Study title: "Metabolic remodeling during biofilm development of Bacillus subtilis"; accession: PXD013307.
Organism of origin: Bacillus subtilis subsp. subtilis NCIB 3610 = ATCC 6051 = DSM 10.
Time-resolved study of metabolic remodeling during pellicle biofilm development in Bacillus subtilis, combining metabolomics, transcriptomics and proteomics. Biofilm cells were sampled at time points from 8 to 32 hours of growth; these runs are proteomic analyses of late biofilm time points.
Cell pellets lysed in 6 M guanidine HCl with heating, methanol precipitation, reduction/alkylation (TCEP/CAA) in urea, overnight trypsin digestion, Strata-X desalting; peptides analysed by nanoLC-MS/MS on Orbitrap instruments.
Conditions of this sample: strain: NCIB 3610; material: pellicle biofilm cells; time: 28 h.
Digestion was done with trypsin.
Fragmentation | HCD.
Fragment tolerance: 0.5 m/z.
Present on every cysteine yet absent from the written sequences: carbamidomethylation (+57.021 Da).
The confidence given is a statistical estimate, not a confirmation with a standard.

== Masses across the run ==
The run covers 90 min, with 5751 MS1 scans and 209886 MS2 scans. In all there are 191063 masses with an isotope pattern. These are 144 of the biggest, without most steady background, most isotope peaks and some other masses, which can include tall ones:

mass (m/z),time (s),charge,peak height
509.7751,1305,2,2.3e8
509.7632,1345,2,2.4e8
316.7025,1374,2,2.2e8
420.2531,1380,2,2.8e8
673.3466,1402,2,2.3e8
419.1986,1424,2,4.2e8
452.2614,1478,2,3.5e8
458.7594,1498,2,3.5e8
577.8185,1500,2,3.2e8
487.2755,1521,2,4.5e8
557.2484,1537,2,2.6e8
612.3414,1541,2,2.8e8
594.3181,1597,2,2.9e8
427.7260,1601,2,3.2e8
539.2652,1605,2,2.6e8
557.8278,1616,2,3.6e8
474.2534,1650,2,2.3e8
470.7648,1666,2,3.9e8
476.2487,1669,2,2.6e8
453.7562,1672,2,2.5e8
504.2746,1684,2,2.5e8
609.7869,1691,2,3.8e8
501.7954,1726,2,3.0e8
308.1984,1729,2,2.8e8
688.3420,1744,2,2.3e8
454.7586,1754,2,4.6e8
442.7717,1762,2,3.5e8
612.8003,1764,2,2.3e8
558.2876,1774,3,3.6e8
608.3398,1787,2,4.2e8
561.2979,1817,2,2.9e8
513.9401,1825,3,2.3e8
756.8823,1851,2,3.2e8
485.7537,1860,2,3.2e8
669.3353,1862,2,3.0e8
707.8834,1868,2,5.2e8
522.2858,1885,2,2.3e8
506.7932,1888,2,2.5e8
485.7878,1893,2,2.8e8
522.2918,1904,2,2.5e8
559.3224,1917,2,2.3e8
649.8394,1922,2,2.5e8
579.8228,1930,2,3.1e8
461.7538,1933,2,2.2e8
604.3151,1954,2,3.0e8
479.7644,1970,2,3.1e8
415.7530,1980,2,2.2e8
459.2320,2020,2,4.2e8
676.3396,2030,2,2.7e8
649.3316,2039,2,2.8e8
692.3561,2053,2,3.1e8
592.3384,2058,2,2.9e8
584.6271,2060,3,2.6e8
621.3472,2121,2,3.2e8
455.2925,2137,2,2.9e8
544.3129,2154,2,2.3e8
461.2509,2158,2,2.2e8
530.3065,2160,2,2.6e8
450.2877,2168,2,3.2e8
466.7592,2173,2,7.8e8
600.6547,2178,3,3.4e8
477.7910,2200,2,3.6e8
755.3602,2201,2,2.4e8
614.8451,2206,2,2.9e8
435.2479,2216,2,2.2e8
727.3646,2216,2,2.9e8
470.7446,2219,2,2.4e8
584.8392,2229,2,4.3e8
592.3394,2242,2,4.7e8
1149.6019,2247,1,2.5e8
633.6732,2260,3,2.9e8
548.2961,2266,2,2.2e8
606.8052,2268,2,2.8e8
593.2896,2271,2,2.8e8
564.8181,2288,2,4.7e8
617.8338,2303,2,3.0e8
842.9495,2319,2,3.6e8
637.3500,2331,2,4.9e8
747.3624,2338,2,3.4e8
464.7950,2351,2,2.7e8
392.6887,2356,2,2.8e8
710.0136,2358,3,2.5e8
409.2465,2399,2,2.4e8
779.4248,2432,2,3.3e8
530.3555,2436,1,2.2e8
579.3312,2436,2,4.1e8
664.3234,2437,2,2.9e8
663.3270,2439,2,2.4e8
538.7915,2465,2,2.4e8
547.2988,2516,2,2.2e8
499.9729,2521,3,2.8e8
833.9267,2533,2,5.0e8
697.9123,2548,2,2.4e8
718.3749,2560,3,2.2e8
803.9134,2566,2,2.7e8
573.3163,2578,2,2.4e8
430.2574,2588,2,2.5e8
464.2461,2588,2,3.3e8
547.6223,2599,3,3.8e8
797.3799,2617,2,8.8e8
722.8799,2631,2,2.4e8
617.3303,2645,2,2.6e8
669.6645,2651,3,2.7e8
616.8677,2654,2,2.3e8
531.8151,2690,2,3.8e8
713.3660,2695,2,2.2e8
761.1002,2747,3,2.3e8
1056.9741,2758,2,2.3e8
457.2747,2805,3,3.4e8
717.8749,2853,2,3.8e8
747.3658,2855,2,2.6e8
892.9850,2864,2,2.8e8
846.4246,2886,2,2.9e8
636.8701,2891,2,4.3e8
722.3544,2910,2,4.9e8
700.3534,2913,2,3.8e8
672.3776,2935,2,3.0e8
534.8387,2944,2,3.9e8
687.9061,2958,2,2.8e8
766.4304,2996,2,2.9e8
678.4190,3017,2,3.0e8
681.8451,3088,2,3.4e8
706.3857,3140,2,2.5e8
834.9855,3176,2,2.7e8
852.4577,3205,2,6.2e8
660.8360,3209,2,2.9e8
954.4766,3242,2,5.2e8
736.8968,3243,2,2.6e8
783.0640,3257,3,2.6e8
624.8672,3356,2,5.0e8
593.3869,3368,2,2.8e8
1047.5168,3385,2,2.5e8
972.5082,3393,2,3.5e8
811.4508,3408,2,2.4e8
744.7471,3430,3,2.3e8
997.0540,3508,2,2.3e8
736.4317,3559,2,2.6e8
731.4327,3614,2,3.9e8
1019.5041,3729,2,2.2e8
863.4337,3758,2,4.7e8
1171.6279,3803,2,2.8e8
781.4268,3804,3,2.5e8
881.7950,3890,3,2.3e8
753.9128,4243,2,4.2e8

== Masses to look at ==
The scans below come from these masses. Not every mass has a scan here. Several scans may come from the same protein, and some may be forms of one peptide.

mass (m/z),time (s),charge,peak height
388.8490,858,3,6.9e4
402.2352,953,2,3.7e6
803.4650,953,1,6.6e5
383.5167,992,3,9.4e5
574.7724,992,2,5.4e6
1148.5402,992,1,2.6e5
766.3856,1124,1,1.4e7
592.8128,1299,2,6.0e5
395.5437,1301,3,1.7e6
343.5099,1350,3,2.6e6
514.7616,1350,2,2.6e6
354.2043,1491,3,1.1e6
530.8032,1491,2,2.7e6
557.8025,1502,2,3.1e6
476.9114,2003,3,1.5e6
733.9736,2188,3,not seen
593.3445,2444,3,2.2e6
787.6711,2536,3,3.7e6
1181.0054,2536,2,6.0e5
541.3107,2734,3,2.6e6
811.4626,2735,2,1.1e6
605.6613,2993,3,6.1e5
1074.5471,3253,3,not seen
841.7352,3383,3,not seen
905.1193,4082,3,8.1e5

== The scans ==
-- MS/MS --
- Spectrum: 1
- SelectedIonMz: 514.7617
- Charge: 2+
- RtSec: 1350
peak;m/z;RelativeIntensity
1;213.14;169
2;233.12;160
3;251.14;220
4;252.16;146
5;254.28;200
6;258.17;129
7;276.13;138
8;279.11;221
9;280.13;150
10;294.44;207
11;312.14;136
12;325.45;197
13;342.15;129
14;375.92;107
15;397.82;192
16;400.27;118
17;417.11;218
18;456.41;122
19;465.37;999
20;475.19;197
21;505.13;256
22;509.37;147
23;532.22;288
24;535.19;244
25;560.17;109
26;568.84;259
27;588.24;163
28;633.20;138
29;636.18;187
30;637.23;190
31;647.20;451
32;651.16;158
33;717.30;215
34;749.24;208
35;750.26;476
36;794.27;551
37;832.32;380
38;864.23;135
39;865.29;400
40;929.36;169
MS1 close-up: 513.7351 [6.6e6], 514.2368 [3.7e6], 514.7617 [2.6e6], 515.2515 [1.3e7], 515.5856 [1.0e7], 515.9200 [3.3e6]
Best match: VPDELYHR
Est. probability: 99%
Peak assignments: 465.37 -> y(7)++, 832.32 -> y(6)+, 717.30 -> y(5)+ or b(6)+, 475.19 -> y(3)+, 929.36 -> y(7)+, 588.24 -> y(4)+, 312.14 -> y(2)+ or b(3)+

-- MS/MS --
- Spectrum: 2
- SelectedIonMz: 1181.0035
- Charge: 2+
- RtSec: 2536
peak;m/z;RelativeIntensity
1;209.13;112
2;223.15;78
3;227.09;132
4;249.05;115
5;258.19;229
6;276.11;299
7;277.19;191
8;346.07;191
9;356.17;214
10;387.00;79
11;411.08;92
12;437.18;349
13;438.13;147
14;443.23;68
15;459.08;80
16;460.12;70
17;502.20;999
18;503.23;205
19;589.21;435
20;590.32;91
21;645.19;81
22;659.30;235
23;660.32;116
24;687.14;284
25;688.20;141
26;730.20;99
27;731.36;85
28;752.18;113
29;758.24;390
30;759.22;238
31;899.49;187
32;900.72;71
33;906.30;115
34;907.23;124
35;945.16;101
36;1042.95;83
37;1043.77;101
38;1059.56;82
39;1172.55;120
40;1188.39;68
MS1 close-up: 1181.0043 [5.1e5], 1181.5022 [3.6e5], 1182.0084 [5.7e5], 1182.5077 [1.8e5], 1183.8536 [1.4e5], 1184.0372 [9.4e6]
Best match: IYCLHAWNECDFYSPEEK
Est. probability: 99%
Peak assignments: 502.20 -> y(4)+, 589.21 -> y(5)+, 758.24 -> b(6)+, 437.18 -> b(3)+, 276.11 -> y(2)+, 687.14 -> b(5)+, 759.22 -> b(6)+ 13C, 659.30 -> a(5)+, 258.19 -> y(2)-H2O+, 503.23 -> y(4)+ 13C, 899.49 -> y(7)+, 688.20 -> b(5)+ 13C, 249.05 -> a(2)+, 906.30 -> y(14)++, 752.18 -> y(6)+, 730.20 -> a(6)+, 590.32 -> y(5)+ 13C, 1042.95 -> y(16)++, 387.00 -> y(3)-H2O+

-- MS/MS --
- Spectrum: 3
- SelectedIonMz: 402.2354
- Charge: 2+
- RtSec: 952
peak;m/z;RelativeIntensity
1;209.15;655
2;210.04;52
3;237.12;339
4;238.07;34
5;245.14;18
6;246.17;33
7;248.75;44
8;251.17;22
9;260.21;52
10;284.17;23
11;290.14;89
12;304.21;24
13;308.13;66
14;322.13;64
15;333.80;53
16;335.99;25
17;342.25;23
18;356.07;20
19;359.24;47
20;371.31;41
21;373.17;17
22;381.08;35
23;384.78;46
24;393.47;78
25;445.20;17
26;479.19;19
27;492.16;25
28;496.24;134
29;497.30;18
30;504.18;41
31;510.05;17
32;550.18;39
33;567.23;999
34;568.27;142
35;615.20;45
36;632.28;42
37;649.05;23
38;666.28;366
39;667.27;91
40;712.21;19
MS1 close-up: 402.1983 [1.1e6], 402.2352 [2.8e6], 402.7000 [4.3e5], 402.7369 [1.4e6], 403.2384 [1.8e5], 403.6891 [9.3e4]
Best match: HVAHLAR
Est. probability: 99%
Peak assignments: 567.23 -> y(5)+, 209.15 -> a(2)+, 666.28 -> y(6)+, 237.12 -> b(2)+, 568.27 -> y(5)+ 13C, 496.24 -> y(4)+, 667.27 -> y(6)+ 13C, 290.14 -> b(3)-H2O+, 308.13 -> b(3)+, 333.80 -> y(6)++, 359.24 -> y(3)+, 248.75 -> y(4)++, 550.18 -> y(5)-NH3+, 246.17 -> y(2)+, 342.25 -> y(3)-NH3+, 284.17 -> y(5)++, 497.30 -> y(4)+ 13C, 445.20 -> b(4)+

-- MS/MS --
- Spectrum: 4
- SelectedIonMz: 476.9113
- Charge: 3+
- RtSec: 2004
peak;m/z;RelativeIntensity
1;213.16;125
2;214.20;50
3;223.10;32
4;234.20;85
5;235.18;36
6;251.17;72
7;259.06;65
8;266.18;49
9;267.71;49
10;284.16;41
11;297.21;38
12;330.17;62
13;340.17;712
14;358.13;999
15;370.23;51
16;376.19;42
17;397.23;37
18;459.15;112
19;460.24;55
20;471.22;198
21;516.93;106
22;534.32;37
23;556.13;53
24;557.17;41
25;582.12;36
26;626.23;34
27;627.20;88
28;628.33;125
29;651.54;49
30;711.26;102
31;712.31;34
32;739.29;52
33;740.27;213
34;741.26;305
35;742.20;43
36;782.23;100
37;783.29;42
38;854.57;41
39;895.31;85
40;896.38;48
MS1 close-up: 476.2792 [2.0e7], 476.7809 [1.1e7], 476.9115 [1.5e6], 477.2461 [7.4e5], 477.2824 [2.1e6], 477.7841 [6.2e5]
Best match: no reliable match

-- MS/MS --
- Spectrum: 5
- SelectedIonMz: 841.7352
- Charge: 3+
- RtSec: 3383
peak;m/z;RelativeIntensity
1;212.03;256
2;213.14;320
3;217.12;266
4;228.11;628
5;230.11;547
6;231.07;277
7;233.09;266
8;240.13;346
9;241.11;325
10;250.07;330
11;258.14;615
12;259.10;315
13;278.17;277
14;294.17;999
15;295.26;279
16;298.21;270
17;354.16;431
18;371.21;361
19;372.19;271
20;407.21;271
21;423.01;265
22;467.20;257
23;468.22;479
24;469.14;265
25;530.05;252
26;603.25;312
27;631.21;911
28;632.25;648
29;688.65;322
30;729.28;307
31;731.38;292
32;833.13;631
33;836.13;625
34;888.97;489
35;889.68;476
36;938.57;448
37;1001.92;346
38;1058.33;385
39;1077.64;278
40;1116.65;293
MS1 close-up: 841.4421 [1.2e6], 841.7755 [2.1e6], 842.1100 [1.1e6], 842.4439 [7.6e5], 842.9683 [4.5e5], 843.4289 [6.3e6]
Best match: no reliable match

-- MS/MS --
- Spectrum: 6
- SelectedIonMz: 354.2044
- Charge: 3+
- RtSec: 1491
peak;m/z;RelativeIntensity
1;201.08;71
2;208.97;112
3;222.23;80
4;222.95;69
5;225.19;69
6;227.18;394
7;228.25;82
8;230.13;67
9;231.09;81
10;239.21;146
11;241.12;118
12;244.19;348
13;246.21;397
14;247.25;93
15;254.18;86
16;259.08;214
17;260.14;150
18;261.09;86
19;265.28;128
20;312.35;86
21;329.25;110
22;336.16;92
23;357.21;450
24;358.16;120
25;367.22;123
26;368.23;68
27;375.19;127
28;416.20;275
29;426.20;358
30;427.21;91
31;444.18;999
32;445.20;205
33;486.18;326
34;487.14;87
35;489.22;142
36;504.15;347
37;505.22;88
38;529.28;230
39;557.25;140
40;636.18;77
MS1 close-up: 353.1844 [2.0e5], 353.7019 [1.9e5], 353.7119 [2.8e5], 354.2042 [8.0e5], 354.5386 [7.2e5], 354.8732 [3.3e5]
Best match: SRISIEEVK
Est. probability: 99%
Peak assignments: 444.18 -> b(4)+, 357.21 -> b(3)+, 246.21 -> y(2)+, 244.19 -> b(2)+, 504.15 -> y(4)+, 445.20 -> b(4)+ 13C, 557.25 -> b(5)+, 375.19 -> y(3)+, 358.16 -> b(3)+ 13C, 329.25 -> a(3)+, 505.22 -> y(4)+ 13C, 222.95 -> b(4)++

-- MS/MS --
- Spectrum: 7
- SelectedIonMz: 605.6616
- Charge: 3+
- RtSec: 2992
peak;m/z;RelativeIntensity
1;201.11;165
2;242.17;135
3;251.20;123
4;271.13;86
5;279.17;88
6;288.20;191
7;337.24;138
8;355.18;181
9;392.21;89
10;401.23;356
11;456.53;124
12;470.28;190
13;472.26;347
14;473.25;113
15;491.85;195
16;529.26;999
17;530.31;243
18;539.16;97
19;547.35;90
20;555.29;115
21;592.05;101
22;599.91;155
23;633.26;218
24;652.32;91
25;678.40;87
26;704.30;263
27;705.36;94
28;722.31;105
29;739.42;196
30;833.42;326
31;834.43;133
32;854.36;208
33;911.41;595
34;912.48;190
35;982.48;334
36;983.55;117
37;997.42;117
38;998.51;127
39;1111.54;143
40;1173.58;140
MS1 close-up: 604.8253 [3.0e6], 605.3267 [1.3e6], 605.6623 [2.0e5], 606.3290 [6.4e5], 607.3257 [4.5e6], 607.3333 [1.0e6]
Best match: unassigned

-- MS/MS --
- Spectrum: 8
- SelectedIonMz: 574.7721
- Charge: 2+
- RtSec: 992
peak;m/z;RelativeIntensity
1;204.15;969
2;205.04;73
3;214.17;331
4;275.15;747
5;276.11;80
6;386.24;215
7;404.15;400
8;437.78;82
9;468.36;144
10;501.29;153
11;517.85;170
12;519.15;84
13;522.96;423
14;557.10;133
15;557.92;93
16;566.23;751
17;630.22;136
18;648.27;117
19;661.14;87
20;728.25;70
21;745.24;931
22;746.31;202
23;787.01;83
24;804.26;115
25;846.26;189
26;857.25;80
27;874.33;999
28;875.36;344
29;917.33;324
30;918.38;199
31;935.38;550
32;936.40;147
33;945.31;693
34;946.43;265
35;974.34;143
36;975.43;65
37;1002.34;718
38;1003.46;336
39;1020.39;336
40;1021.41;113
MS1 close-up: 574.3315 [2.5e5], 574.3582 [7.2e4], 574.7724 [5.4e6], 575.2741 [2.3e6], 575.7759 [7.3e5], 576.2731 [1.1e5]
Best match: NVMREDEAGK
Est. probability: 99%
Peak assignments: 874.33 -> b(7)+, 204.15 -> y(2)+, 745.24 -> b(6)+, 275.15 -> y(3)+, 1002.34 -> b(9)+, 945.31 -> b(8)+, 935.38 -> y(8)+, 404.15 -> y(4)+, 875.36 -> b(7)+ 13C, 1003.46 -> b(9)+ 13C, 214.17 -> b(2)+, 946.43 -> b(8)+ 13C, 386.24 -> y(4)-H2O+, 746.31 -> b(6)+ 13C, 517.85 -> y(9)++, 501.29 -> b(4)+, 936.40 -> y(8)+ 13C, 468.36 -> y(8)++, 630.22 -> b(5)+, 648.27 -> y(6)+, 804.26 -> y(7)+, 519.15 -> y(5)+, 437.78 -> b(7)++, 857.25 -> b(7)-NH3+, 728.25 -> b(6)-NH3+

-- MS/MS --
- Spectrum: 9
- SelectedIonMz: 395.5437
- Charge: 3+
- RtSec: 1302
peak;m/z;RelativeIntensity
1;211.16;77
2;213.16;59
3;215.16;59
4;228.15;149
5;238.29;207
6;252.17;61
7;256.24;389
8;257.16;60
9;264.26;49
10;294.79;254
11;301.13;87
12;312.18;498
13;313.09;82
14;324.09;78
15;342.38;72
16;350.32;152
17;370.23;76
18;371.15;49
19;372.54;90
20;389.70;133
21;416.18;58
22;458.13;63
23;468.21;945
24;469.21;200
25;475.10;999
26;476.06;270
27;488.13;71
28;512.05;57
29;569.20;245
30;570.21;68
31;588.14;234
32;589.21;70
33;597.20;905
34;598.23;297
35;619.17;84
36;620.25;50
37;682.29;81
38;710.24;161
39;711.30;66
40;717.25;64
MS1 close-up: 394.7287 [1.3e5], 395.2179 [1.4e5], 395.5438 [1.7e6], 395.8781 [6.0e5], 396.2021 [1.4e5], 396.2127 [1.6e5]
Best match: RVPDELYHR
Est. probability: 99%
Peak assignments: 475.10 -> y(3)+, 468.21 -> b(4)+, 597.20 -> b(5)+, 312.18 -> y(2)+, 256.24 -> b(2)+, 598.23 -> b(5)+ 13C, 476.06 -> y(3)+ 13C, 294.79 -> y(4)++, 588.14 -> y(4)+, 469.21 -> b(4)+ 13C, 710.24 -> b(6)+, 350.32 -> y(5)-H2O++, 228.15 -> a(2)+, 389.70 -> prec-H2O+++, 589.21 -> y(4)+ 13C, 711.30 -> b(6)+ 13C, 717.25 -> y(5)+, 458.13 -> y(3)-NH3+

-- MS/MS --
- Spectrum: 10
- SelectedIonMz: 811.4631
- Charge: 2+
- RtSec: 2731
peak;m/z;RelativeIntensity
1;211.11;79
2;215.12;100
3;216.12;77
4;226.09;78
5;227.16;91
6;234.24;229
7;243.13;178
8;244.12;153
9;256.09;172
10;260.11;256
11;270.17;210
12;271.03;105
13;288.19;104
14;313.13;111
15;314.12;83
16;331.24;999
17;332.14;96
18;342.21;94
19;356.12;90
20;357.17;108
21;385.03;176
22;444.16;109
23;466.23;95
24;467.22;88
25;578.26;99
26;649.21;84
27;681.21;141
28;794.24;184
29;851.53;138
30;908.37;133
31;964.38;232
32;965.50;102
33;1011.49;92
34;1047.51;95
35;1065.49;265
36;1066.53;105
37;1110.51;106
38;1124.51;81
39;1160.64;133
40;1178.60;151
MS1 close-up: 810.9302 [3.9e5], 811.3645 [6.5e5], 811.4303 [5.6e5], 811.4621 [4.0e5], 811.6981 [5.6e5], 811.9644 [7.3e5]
Best match: AALELSEHITLIPSK
Est. probability: 99%
Peak assignments: 331.24 -> y(3)+, 1065.49 -> b(10)+, 964.38 -> b(9)+, 234.24 -> y(2)+, 385.03 -> b(4)+, 256.09 -> b(3)+, 1178.60 -> b(11)+, 851.53 -> b(8)+, 908.37 -> y(8)+, 1160.64 -> b(11)-H2O+, 313.13 -> y(3)-H2O+, 444.16 -> y(4)+, 357.17 -> a(4)+, 1066.53 -> b(10)+ 13C, 965.50 -> b(9)+ 13C, 1047.51 -> b(10)-H2O+, 1124.51 -> y(10)+

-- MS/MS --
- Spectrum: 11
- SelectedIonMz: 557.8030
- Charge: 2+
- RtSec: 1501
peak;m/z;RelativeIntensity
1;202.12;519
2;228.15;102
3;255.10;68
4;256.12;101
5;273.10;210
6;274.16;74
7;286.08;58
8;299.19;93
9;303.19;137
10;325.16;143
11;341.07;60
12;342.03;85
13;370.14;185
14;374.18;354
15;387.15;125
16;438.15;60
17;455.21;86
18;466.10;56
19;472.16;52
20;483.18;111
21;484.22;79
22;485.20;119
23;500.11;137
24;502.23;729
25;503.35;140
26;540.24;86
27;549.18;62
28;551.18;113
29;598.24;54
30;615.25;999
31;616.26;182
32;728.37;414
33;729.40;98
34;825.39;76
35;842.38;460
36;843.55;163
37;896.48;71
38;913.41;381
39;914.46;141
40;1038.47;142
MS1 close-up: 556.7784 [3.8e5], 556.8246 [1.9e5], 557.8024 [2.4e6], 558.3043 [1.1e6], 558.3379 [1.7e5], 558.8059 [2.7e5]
Best match: SNANLLQAQR
Est. probability: 99%
Peak assignments: 615.25 -> y(5)+, 502.23 -> y(4)+, 202.12 -> b(2)+, 842.38 -> y(7)+, 728.37 -> y(6)+, 913.41 -> y(8)+, 374.18 -> y(3)+, 273.10 -> b(3)+, 370.14 -> b(4)-NH3+, 616.26 -> y(5)+ 13C, 843.55 -> y(7)+ 13C, 914.46 -> y(8)+ 13C, 503.35 -> y(4)+ 13C, 500.11 -> b(5)+, 303.19 -> y(2)+, 387.15 -> b(4)+, 485.20 -> y(4)-NH3+, 483.18 -> b(5)-NH3+, 256.12 -> b(3)-NH3+, 729.40 -> y(6)+ 13C, 825.39 -> y(7)-NH3+, 896.48 -> y(8)-NH3+, 255.10 -> b(3)-H2O+, 286.08 -> y(2)-NH3+, 598.24 -> y(5)-NH3+, 472.16 -> a(5)+

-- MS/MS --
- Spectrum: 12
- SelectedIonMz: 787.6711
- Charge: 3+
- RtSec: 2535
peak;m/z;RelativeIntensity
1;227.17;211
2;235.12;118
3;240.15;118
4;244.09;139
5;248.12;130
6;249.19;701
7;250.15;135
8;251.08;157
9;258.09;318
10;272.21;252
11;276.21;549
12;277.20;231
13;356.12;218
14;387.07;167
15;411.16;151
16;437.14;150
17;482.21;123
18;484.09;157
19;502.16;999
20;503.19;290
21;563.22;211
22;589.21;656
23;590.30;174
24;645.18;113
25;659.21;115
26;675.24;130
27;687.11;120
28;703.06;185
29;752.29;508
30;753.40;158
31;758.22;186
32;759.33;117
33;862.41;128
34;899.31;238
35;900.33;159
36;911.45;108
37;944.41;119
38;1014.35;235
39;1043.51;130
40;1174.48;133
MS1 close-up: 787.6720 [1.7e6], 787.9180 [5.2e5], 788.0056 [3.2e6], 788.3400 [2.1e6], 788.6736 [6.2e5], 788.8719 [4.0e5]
The same neutral mass as scan 2, in a different charge state and at about the same time. Recurring here: scan 2's b(3)+, b(6)+, y(2)+, y(4)+, y(5)+, y(6)+ and y(7)+.
Best match: IYCLHAWNECDFYSPEEK
Est. probability: 99%
Peak assignments: 502.16 -> y(4)+, 249.19 -> a(2)+, 589.21 -> y(5)+, 276.21 -> y(2)+, 752.29 -> y(6)+, 258.09 -> y(2)-H2O+, 503.19 -> y(4)+ 13C, 899.31 -> y(7)+, 1014.35 -> y(8)+, 758.22 -> b(6)+, 590.30 -> y(5)+ 13C, 387.07 -> y(3)-H2O+, 900.33 -> y(7)+ 13C, 753.40 -> y(6)+ 13C, 484.09 -> y(4)-H2O+, 437.14 -> b(3)+, 1174.48 -> y(9)+, 1043.51 -> b(16)++, 944.41 -> b(7)+, 759.33 -> b(6)+ 13C

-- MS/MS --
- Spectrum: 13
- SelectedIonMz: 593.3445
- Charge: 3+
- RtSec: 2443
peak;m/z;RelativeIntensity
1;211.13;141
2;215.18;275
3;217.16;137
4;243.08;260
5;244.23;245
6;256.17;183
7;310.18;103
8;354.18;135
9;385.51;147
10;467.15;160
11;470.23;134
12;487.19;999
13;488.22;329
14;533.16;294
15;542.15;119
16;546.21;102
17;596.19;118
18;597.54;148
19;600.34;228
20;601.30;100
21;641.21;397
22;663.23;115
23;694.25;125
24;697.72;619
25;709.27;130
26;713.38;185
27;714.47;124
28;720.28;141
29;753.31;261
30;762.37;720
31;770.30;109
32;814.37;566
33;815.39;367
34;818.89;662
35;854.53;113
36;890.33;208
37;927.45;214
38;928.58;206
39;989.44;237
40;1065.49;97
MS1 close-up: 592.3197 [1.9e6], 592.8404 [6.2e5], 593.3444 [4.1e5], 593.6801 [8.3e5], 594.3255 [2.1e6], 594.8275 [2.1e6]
Relative to scan 10, this peptide measures about 156.10 Da heavier. Recurring here: scan 10's b(3)+ and b(10)+. Moved by the same mass: scan 10's y(3)+ to 487.19 (y(4)+ here), y(4)+ to 600.34 (y(5)+ here).
Best match: AALELSEHITLIPSKR
Est. probability: 99%
Peak assignments: 487.19 -> y(4)+, 762.37 -> y(13)++, 818.89 -> y(14)++, 697.72 -> y(12)++, 814.37 -> y(7)+, 641.21 -> y(11)++, 815.39 -> y(7)+ 13C, 488.22 -> y(4)+ 13C, 533.16 -> b(10)++ or y(9)++, 600.34 -> y(5)+, 927.45 -> y(8)+, 713.38 -> y(6)+, 256.17 -> b(3)+, 597.54 -> y(10)++, 470.23 -> y(4)-NH3+ or a(5)+, 310.18 -> y(8)+++, 546.21 -> y(14)+++, 601.30 -> y(5)+ 13C, 1065.49 -> b(10)+

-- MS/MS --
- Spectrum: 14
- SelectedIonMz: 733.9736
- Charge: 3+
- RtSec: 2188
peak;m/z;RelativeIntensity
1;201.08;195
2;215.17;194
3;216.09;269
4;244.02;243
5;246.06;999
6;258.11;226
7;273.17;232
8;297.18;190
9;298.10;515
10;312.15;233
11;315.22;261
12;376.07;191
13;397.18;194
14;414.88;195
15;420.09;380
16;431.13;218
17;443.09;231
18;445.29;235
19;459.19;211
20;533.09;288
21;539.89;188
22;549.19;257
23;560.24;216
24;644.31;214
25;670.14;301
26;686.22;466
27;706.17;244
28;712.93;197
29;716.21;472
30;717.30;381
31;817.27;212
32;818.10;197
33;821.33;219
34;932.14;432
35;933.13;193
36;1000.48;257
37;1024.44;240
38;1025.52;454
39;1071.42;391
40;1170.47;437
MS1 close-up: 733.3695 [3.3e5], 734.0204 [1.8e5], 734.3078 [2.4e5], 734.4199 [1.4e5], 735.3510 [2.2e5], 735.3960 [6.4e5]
Best match: VSQMNGCAFCIDMHTSDAR
Est. probability: 90%
Peak assignments: 246.06 -> y(2)+, 298.10 -> b(3)-NH3+, 686.22 -> y(6)+, 932.14 -> y(8)+, 315.22 -> b(3)+, 549.19 -> y(5)+, 821.33 -> y(14)++, 431.13 -> y(4)-NH3+, 560.24 -> b(5)+, 817.27 -> y(7)+, 933.13 -> y(8)+ 13C, 297.18 -> b(3)-H2O+

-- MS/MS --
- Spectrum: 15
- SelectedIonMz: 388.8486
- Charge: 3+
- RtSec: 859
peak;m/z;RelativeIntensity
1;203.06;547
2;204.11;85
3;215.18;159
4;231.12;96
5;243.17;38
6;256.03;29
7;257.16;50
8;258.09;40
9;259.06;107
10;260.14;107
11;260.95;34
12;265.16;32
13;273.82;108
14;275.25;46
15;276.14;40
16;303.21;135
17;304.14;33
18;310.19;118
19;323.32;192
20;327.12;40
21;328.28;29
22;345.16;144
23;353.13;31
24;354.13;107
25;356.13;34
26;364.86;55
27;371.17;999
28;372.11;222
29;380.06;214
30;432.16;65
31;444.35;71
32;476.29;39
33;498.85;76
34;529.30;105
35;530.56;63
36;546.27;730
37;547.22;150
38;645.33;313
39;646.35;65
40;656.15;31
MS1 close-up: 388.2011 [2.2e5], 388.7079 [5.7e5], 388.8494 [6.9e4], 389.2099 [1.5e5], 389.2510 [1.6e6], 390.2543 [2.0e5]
Best match: NVM(ox)REDEAGK
Est. probability: 99%
Peak assignments: 203.06 -> y(4)++, 260.14 -> y(5)++, 259.06 -> b(4)++, 257.16 -> y(3)-H2O+, 275.25 -> y(3)+, 476.29 -> y(8)++

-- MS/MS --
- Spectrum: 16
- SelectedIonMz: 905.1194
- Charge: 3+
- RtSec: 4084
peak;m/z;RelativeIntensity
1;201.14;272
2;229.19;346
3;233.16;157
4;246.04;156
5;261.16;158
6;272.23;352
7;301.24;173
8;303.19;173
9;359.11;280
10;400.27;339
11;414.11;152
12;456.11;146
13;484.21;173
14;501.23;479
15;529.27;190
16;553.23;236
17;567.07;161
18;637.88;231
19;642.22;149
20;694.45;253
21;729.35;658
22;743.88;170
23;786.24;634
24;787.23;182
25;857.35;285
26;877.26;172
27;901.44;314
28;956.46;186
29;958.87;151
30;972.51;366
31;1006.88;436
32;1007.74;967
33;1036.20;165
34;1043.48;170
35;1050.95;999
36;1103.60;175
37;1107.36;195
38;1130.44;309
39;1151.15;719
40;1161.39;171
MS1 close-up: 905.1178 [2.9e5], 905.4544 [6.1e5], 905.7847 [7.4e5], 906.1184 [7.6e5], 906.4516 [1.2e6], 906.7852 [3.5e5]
Best match: LDGQSLSPYYELEDFVQSLEKPR
Est. probability: 99%
Peak assignments: 1050.95 -> y(17)++, 729.35 -> y(6)+, 501.23 -> b(5)+, 1006.88 -> y(16)++, 272.23 -> y(2)+, 229.19 -> b(2)+, 400.27 -> y(3)+, 857.35 -> y(7)+, 201.14 -> a(2)+, 1107.36 -> y(18)++ or b(10)-NH3+, 529.27 -> y(4)+, 956.46 -> y(8)+, 1103.60 -> y(9)+, 484.21 -> b(5)-NH3+, 877.26 -> y(14)++, 414.11 -> b(4)+, 958.87 -> y(15)++, 642.22 -> y(5)+

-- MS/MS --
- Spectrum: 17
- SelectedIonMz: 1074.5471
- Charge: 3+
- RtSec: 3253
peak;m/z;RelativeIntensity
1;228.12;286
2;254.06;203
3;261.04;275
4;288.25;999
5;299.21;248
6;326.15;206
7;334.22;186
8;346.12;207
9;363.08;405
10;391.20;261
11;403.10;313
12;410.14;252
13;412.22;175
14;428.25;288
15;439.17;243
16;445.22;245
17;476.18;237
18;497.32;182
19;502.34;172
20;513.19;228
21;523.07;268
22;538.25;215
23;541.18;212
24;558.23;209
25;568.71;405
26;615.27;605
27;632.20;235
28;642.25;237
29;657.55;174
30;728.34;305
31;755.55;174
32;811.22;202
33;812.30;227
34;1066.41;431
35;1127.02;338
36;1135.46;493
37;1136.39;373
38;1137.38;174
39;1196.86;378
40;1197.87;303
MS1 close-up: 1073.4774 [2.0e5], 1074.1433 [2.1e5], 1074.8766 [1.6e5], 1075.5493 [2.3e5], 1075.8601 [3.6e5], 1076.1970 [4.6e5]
Best match: GIGYLGVGISGGEVGALTGPSIMPGGDRDVYEK
Est. probability: 60%
Peak assignments: 1135.46 -> y(10)+, 568.71 -> y(10)++ or y(16)-H2O+++, 1196.86 -> y(24)++, 1136.39 -> y(10)+ 13C, 228.12 -> b(3)+, 391.20 -> b(4)+, 439.17 -> y(3)+, 642.25 -> b(7)-H2O+, 476.18 -> a(5)+, 812.30 -> b(9)-H2O+, 538.25 -> y(4)+

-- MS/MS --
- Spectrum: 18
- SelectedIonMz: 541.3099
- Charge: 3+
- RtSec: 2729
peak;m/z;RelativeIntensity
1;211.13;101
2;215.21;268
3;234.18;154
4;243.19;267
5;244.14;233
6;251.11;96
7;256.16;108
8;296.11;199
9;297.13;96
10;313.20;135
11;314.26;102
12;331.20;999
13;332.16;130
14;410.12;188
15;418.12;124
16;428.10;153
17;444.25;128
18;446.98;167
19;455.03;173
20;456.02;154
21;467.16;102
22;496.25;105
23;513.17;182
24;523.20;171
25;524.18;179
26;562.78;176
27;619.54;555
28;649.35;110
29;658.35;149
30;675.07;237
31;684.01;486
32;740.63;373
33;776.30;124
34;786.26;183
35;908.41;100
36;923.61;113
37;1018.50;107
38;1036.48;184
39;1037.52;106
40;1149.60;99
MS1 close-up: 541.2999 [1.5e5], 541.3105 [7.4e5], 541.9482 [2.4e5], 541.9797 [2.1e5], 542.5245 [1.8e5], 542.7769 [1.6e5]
The same neutral mass as scan 10, at another charge and at about the same time. The peaks in common include that scan's b(3)+, y(2)+, y(3)+, y(4)+ and y(8)+.
Best match: AALELSEHITLIPSK
Est. probability: 99%
Peak assignments: 331.20 -> y(3)+, 619.54 -> y(11)++, 684.01 -> y(12)++, 740.63 -> y(13)++, 675.07 -> y(12)-H2O++, 562.78 -> y(10)++, 455.03 -> y(8)++, 234.18 -> y(2)+, 658.35 -> y(6)+, 313.20 -> y(3)-H2O+, 444.25 -> y(4)+, 776.30 -> y(14)++, 256.16 -> b(3)+, 908.41 -> y(8)+

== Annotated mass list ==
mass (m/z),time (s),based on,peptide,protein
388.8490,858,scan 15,NVM(ox)REDEAGK,gatC
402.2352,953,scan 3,HVAHLAR,gatC
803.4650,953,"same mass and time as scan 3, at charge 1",HVAHLAR,gatC
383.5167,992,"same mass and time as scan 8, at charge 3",NVMREDEAGK,gatC
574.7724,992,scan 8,NVMREDEAGK,gatC
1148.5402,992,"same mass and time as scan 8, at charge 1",NVMREDEAGK,gatC
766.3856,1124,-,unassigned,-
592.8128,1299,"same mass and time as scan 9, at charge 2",RVPDELYHR,ydfG
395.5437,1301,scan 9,RVPDELYHR,ydfG
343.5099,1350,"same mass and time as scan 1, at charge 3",VPDELYHR,ydfG
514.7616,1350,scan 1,VPDELYHR,ydfG
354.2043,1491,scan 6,SRISIEEVK,gatC
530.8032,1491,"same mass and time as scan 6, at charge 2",SRISIEEVK,gatC
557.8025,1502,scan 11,SNANLLQAQR,gntZ
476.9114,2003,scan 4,unassigned,-
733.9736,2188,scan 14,VSQMNGCAFCIDMHTSDAR,ydfG
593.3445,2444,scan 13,AALELSEHITLIPSKR,ydfG
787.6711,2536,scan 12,IYCLHAWNECDFYSPEEK,ydfG
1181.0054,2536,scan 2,IYCLHAWNECDFYSPEEK,ydfG
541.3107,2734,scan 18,AALELSEHITLIPSK,ydfG
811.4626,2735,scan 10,AALELSEHITLIPSK,ydfG
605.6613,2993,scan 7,unassigned,-
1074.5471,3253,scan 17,GIGYLGVGISGGEVGALTGPSIMPGGDRDVYEK (uncertain),"gntZ, if the peptide is right"
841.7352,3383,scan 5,unassigned,-
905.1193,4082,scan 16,LDGQSLSPYYELEDFVQSLEKPR,gntZ

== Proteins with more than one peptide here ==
- Scans 1, 2, 9, 10, 12, 13, 14 and 18: 6 peptides of Uncharacterized protein YdfG (ydfG, P96684). These scans cover residues 42-60 and 69-110 of its 147 residues.
- Scans 3, 6, 8 and 15: 3 peptides of Glutamyl-tRNA(Gln) amidotransferase subunit C (gatC, O06492). These scans cover residues 2-17 and 61-70 of its 96 residues.
- Scans 11 and 16: 2 peptides of 6-phosphogluconate dehydrogenase, NAD(+)-dependent, decarboxylating (gntZ, P12013). These scans cover residues 45-67 and 436-445 of its 468 residues. Scan 17 may belong here too.